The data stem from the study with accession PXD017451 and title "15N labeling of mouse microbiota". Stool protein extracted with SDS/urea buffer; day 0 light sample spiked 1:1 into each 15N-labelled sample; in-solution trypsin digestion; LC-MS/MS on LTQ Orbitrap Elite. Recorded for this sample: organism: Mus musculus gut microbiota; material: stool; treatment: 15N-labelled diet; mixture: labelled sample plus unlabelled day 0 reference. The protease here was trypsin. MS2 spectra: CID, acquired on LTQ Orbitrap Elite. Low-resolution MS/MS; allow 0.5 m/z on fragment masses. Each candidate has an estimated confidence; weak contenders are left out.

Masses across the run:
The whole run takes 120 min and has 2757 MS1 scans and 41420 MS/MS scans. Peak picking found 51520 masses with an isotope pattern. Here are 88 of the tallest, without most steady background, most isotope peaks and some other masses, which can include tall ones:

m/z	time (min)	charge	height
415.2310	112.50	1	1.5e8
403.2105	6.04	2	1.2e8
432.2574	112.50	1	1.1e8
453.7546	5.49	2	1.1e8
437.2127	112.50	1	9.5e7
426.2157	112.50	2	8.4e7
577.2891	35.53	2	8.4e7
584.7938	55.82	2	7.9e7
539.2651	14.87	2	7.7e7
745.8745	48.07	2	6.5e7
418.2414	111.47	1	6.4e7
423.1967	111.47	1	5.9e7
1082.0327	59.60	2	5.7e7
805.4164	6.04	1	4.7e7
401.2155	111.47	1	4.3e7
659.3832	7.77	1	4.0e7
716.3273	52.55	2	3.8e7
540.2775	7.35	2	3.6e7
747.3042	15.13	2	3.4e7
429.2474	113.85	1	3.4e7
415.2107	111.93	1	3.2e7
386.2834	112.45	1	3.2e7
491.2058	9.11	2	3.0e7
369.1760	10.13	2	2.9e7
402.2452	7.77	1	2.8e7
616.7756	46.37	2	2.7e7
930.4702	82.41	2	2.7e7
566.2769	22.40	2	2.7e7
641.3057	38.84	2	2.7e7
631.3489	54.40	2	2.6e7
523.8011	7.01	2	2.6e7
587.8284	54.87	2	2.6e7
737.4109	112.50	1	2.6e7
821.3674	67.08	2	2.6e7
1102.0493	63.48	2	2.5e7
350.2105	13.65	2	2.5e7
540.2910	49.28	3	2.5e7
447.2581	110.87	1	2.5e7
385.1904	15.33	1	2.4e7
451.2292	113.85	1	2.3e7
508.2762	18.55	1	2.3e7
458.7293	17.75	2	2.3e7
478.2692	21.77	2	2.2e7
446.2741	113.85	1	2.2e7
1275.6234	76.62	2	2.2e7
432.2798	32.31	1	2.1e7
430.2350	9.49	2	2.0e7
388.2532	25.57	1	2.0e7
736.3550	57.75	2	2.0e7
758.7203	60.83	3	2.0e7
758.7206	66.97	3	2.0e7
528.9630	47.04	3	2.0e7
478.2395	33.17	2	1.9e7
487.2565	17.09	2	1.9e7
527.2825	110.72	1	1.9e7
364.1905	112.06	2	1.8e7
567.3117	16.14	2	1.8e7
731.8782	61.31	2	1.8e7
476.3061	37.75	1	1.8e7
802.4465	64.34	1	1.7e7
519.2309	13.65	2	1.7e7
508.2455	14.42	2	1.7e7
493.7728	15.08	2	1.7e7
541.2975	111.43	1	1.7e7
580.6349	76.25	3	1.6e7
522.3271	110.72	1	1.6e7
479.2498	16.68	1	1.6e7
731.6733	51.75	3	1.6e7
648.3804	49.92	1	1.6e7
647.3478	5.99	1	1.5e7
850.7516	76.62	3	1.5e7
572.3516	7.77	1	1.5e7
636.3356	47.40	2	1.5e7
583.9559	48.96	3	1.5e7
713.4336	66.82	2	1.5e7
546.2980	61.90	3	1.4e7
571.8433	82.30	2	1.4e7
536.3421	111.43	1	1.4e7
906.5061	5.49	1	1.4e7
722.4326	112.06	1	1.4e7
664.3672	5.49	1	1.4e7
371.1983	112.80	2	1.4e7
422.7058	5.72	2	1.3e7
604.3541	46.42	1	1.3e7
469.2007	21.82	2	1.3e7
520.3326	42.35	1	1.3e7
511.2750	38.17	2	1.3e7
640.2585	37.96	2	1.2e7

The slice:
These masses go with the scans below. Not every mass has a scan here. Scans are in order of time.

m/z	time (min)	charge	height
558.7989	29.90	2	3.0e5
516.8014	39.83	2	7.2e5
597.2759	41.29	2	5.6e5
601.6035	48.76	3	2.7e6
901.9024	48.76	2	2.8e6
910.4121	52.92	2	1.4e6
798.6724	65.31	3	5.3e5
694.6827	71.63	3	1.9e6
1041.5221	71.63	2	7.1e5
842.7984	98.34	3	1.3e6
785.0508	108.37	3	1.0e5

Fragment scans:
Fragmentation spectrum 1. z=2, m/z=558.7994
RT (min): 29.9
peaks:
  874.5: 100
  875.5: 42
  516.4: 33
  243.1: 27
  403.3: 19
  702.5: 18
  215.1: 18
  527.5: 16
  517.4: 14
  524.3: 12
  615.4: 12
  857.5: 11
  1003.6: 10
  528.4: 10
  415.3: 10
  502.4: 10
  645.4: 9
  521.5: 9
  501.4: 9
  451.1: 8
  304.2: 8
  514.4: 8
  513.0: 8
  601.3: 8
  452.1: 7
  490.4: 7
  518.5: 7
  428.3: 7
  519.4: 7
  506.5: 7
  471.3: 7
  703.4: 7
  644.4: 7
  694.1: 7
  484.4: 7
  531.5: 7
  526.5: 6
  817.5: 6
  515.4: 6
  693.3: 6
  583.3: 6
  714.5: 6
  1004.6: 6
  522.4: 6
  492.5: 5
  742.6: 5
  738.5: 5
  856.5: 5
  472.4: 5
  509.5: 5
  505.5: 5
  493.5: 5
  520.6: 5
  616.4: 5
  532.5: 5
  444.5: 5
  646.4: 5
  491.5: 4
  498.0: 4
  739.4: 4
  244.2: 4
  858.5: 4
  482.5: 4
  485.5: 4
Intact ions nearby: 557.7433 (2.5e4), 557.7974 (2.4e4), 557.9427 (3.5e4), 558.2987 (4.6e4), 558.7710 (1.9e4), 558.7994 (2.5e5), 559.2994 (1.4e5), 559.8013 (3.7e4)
Possible peptides:
1. IEGDSVIVER (prob. 99%)
Fragment annotation:
215.1 a2
243.1 b2
304.2 y2
403.3 y3
415.3 b4
502.4 y9++ or b5
516.4 y4
517.4 y4 iso1
583.3 b6-H2O
601.3 b6
615.4 y5
616.4 y5 iso1
702.5 y6
703.4 y6 iso1
714.5 b7
817.5 y7
856.5 y8-H2O
857.5 y8-NH3
858.5 y8-NH3 iso1
874.5 y8
875.5 y8 iso1
1003.6 y9
1004.6 y9 iso1

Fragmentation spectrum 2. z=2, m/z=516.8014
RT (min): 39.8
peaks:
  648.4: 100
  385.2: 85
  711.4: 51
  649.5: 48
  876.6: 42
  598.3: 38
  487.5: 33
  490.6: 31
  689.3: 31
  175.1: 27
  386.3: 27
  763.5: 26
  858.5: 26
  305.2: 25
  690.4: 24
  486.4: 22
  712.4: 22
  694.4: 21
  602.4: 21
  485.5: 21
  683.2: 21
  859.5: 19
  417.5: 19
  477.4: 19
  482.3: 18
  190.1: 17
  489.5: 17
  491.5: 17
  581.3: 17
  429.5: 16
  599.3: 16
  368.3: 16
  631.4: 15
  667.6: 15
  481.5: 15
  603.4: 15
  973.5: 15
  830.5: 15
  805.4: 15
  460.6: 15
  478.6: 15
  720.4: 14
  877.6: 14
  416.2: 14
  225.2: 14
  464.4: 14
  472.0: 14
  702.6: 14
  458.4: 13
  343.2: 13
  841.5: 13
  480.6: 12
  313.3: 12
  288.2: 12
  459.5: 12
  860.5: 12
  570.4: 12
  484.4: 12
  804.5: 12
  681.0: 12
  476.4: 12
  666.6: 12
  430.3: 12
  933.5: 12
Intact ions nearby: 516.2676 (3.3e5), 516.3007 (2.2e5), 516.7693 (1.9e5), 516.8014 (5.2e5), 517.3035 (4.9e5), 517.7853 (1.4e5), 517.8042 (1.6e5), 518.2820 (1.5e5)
Possible peptides:
1. RLDNVIFR (prob. 50%)
2. RLDNVLFR (prob. 50%)
Fragment annotation (first sequence):
175.1 y1
305.2 y2-NH3
368.3 b3-NH3
385.2 b3
386.3 b3 iso1
482.3 b4-NH3
581.3 b5-NH3
598.3 b5
599.3 b5 iso1
631.4 y5-NH3
648.4 y5
649.5 y5 iso1
694.4 b6-NH3
711.4 b6
712.4 b6 iso1
763.5 y6
858.5 b7
876.6 y7
877.6 y7 iso1

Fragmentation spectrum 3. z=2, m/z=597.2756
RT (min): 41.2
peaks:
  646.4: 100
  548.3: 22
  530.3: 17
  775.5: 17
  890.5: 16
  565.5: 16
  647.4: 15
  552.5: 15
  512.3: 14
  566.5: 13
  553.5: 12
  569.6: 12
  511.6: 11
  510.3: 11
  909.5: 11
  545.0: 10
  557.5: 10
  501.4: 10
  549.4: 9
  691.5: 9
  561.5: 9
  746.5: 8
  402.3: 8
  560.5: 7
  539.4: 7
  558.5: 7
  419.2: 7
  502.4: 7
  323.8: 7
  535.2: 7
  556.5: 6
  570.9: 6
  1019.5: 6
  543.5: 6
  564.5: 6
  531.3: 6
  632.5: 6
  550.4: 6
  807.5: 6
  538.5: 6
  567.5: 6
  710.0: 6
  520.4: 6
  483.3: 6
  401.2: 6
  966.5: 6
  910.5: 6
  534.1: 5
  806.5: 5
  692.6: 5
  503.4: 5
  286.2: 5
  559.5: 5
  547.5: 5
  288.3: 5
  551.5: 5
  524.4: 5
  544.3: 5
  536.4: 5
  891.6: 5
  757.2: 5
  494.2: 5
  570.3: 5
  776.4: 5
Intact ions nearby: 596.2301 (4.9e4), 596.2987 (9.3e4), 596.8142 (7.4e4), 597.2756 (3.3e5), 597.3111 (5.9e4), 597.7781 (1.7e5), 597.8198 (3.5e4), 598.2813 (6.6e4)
Possible peptides:
1. SSEDEPFNLR (prob. 99%)
Fragment annotation:
286.2 b3-H2O
288.3 y2
401.2 b4-H2O
402.3 y3
419.2 b4
501.4 y8-H2O++
510.3 y8++
530.3 b5-H2O
545.0 y9-H2O++
548.3 b5
646.4 y5
647.4 y5 iso1
775.5 y6
776.4 y6 iso1
890.5 y7
891.6 y7 iso1

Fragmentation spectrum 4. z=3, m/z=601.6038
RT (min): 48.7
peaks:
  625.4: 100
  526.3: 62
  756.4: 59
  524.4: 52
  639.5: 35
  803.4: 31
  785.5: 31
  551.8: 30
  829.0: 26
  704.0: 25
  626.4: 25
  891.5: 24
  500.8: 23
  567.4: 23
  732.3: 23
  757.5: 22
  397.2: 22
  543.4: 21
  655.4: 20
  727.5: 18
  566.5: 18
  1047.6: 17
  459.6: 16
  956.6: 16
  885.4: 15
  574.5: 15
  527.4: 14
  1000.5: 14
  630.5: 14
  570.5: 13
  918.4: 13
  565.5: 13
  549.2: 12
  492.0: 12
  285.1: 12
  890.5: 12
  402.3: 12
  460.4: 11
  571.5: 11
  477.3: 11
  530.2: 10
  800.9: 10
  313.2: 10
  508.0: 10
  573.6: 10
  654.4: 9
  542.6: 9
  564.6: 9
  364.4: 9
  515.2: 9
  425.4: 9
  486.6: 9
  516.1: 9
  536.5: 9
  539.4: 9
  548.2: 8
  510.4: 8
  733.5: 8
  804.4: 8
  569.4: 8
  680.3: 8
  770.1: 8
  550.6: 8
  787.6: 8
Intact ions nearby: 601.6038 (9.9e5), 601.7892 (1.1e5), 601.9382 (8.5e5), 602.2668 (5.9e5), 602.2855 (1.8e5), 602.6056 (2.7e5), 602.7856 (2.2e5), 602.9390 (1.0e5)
Possible peptides:
1. IRDTDMADEMVQ[Deamidated]YSK (prob. 99%)
Fragment annotation:
313.2 y5++
397.2 y3
402.3 b7++
500.8 y8++
524.4 b9++
526.3 y4
527.4 y4 iso1
536.5 y9++
625.4 y5
626.4 y5 iso1
630.5 b11-H2O++
639.5 b11++
704.0 b12++
732.3 b6
733.5 b6 iso1
756.4 y6
757.5 y6 iso1
785.5 b13++
803.4 b7
804.4 b7 iso1
829.0 b14++
885.4 y7
918.4 b8
1000.5 y8

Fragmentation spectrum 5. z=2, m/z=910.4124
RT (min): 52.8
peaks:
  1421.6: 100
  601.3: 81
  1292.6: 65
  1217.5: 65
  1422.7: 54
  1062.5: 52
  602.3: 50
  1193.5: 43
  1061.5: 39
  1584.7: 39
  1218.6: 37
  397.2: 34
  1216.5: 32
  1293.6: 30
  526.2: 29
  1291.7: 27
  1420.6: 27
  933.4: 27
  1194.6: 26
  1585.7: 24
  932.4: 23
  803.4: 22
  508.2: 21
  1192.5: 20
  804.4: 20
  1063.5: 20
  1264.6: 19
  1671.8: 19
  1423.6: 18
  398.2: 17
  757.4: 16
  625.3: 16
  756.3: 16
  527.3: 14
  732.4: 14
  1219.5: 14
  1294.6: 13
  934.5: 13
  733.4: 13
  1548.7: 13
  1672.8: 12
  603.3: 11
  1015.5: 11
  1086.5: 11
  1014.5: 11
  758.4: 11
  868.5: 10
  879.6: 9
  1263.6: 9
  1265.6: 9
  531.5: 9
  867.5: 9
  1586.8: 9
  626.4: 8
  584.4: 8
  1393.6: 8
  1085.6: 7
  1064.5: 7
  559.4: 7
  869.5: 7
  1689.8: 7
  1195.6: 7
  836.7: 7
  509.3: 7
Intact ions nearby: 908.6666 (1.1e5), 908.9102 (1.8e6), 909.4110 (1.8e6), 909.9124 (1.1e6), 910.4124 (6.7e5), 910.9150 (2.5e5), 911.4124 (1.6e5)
Possible peptides:
1. IRDTDMADEM[Oxidation]VQYSK via the M+2 peak (prob. 50%)
2. IRDTDMAEEM[Oxidation]VNYSK via the M+2 peak (prob. 40%)
3. IRDTDM[Oxidation]ADEMVQYSK via the M+2 peak (prob. 5%)
Fragment annotation (first sequence):
397.2 y3
508.2 y4-NH3 or y8++
584.4 b5-NH3
601.3 b5
732.4 b6
803.4 b7
1015.5 y8
1086.5 y9
1217.5 y10
1218.6 y10 iso1
1393.6 a12
1421.6 b12
1422.7 b12 iso1
1548.7 y13
1584.7 b13
1585.7 b13 iso1
1671.8 b14
1672.8 b14 iso1

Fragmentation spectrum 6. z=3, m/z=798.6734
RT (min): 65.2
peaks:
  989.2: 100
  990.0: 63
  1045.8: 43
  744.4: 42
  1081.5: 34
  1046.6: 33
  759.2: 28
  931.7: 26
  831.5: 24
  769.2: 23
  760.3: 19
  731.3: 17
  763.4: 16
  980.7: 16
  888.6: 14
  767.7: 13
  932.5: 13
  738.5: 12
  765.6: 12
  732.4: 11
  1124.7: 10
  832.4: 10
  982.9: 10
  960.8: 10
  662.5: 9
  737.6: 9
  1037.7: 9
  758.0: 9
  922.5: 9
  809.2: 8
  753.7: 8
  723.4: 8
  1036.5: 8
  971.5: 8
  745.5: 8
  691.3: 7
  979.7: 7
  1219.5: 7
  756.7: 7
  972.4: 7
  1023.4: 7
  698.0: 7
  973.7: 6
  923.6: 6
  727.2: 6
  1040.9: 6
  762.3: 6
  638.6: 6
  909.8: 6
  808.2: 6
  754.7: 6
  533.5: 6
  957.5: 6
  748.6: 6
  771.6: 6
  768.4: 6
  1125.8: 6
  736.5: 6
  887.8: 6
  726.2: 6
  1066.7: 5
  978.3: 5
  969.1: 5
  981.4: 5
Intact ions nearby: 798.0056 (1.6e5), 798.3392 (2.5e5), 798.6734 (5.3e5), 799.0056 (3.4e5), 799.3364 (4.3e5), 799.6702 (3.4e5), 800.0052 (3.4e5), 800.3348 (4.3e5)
Possible peptides:
1. SGSAIDSISLHWDTYPSHCNTC (prob. 55%)
Fragment annotation:
731.3 b8
931.7 b10
1037.7 y18-H2O++

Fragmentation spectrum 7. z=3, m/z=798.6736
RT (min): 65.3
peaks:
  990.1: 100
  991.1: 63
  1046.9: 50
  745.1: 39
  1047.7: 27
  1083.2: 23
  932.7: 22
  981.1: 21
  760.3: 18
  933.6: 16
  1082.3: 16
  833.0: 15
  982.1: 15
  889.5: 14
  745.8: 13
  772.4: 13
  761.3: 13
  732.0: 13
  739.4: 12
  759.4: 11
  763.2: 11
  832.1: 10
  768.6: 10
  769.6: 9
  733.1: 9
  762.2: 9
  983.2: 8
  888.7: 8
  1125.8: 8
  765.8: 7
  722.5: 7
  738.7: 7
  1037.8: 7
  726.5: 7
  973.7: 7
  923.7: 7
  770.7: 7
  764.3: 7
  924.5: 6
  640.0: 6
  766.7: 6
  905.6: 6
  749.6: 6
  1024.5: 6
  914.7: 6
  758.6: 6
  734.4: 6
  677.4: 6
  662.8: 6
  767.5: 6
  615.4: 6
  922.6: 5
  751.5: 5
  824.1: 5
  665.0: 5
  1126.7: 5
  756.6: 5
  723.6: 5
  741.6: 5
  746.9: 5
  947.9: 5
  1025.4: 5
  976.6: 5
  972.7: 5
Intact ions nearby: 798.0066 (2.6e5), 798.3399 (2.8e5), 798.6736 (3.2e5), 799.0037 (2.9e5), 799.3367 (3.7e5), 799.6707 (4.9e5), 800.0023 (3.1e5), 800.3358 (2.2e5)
Possible peptides:
1. SGSAIDSISLHWDTYPSHCNTC (prob. 99%)
Fragment annotation:
888.7 y15++
932.7 y16++
990.1 y17++
1046.9 y18++
1082.3 y19++

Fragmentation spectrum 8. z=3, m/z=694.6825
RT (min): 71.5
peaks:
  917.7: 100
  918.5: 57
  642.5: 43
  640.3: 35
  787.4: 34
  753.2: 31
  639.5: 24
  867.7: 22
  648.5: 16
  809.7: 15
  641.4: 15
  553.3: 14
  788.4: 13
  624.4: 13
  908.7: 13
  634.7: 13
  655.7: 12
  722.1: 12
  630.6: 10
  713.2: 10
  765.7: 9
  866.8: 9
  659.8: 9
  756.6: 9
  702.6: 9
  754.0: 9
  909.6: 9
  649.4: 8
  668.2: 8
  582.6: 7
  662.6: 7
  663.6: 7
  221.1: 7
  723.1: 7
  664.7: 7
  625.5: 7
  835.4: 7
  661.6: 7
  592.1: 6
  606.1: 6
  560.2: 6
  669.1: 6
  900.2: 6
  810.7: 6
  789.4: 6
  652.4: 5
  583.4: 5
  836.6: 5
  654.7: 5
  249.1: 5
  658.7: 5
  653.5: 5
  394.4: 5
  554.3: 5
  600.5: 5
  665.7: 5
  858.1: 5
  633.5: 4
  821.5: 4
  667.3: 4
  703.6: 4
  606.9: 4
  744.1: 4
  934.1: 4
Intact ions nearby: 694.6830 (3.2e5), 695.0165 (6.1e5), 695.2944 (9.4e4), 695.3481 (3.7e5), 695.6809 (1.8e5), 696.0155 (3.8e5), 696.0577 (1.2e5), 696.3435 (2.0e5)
Possible peptides:
1. TFTDLTRPYSIFSYNTR (prob. 99%)
Fragment annotation:
221.1 a2
249.1 b2
553.3 y4
554.3 y4 iso1
624.4 y10++
639.5 b11-H2O++
640.3 y5
641.4 y5 iso1
648.5 b11++
702.6 y11++
713.2 b12-H2O++
722.1 b12++
753.2 y12++
756.6 b13-H2O++
765.7 b13++
787.4 y6
788.4 y6 iso1
809.7 y13++
835.4 b7
866.8 y14++
908.7 y15-H2O++
917.7 y15++

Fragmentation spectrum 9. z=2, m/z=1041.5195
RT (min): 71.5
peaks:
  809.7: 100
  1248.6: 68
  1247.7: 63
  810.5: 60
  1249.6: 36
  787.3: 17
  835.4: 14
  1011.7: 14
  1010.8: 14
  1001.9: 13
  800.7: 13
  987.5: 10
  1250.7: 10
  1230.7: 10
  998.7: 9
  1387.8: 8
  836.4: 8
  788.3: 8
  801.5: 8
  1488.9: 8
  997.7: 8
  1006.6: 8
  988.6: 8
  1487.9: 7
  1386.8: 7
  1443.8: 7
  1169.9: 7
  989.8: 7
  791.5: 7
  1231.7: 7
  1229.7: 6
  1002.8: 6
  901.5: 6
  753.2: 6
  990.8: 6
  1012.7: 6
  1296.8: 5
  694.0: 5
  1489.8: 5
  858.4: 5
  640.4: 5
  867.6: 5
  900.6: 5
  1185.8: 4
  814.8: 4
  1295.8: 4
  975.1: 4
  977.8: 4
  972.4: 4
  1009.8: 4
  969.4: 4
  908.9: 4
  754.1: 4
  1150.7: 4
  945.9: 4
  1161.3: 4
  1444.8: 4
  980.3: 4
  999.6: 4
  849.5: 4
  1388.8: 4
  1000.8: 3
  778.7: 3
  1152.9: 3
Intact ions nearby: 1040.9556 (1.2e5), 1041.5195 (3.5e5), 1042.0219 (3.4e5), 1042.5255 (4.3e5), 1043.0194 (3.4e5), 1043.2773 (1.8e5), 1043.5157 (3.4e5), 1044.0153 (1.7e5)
The same neutral mass as scan 8, at another charge and at about the same time. Recurring here: that scan's b7, y5, y6 and y13++.
Possible peptides:
1. TFTDLTRPYSIFSYNTR (prob. 99%)
Fragment annotation:
640.4 y5
787.3 y6
788.3 y6 iso1
800.7 y13-H2O++
809.7 y13++
835.4 b7
836.4 b7 iso1
900.6 y7
969.4 y8-H2O
987.5 y8
988.6 y8 iso1
1150.7 y9
1229.7 y10-H2O
1230.7 y10-NH3
1231.7 y10-NH3 iso1
1247.7 y10
1295.8 b11
1386.8 y11-NH3

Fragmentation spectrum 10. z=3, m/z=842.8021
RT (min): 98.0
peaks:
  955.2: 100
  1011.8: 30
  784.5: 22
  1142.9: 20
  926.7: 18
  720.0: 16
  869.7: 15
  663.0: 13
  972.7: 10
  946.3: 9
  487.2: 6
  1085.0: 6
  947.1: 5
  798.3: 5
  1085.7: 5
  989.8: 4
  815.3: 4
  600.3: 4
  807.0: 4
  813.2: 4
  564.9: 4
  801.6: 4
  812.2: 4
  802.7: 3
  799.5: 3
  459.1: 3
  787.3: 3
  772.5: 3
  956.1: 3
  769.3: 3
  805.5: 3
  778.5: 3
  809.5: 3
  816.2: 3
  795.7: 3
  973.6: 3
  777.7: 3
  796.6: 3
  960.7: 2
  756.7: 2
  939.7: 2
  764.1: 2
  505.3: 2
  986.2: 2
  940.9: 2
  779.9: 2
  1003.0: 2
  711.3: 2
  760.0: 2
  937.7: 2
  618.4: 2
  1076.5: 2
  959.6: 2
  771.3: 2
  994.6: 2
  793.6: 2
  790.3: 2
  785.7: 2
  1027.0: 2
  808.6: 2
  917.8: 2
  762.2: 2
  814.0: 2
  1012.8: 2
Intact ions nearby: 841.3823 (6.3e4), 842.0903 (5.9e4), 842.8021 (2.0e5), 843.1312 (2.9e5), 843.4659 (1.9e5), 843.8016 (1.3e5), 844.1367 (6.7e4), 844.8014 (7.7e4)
Possible peptides:
1. EIN[Deamidated]FLGNAVENPVRPFVAILGGAK (prob. 80%)
2. EINFLGNAVENPVRPFVAILGGAK via the M+1 peak (prob. 10%)
Fragment annotation (first sequence):
505.3 b4
618.4 b5
663.0 y13++
720.0 y14++
784.5 y15++
869.7 y17++
926.7 y18++
946.3 y19-H2O++ or y19-NH3++
955.2 y19++
959.6 b9
972.7 y10
973.6 y10 iso1
1011.8 y20++
1142.9 y22++

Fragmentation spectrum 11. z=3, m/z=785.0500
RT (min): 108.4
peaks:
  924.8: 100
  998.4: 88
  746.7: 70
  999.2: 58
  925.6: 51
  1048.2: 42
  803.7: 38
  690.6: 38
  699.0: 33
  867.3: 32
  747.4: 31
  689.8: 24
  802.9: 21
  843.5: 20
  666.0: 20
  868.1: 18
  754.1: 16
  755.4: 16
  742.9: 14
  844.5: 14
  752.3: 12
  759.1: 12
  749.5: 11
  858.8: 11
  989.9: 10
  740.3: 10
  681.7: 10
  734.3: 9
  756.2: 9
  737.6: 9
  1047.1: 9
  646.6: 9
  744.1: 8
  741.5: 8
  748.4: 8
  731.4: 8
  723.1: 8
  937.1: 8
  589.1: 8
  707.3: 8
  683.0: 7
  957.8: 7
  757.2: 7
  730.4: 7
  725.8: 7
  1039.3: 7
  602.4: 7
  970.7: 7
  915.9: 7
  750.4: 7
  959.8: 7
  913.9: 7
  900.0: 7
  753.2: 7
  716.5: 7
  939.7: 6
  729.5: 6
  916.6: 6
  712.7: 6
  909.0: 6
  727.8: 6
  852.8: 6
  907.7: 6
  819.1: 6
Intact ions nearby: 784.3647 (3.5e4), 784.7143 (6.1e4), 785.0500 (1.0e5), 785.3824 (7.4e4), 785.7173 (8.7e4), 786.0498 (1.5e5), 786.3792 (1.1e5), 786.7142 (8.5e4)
Possible peptides:
1. EEVFDQILSDYDKALEYFK via the M+1 peak (prob. 98%)
Fragment annotation:
646.6 y10++
689.8 y11++
699.0 y17+++ or y5
731.4 b6-NH3
746.7 y12++
752.3 y6-H2O
753.2 y6-H2O iso1
802.9 y13++
867.3 y14++
924.8 y15++
998.4 y16++

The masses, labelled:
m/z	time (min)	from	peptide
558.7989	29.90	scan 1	IEGDSVIVER
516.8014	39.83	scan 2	RLDNVIFR (I or L uncertain)
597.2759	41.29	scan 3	SSEDEPFNLR
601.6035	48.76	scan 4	IRDTDMADEMVQ[Deamidated]YSK
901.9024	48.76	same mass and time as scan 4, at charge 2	IRDTDMADEMVQ[Deamidated]YSK
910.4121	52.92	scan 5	IRDTDMADEM[Oxidation]VQYSK via the M+2 peak (uncertain)
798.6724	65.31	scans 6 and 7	SGSAIDSISLHWDTYPSHCNTC
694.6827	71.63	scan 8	TFTDLTRPYSIFSYNTR
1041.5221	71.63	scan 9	TFTDLTRPYSIFSYNTR
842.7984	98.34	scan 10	EIN[Deamidated]FLGNAVENPVRPFVAILGGAK (uncertain)
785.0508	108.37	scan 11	EEVFDQILSDYDKALEYFK via the M+1 peak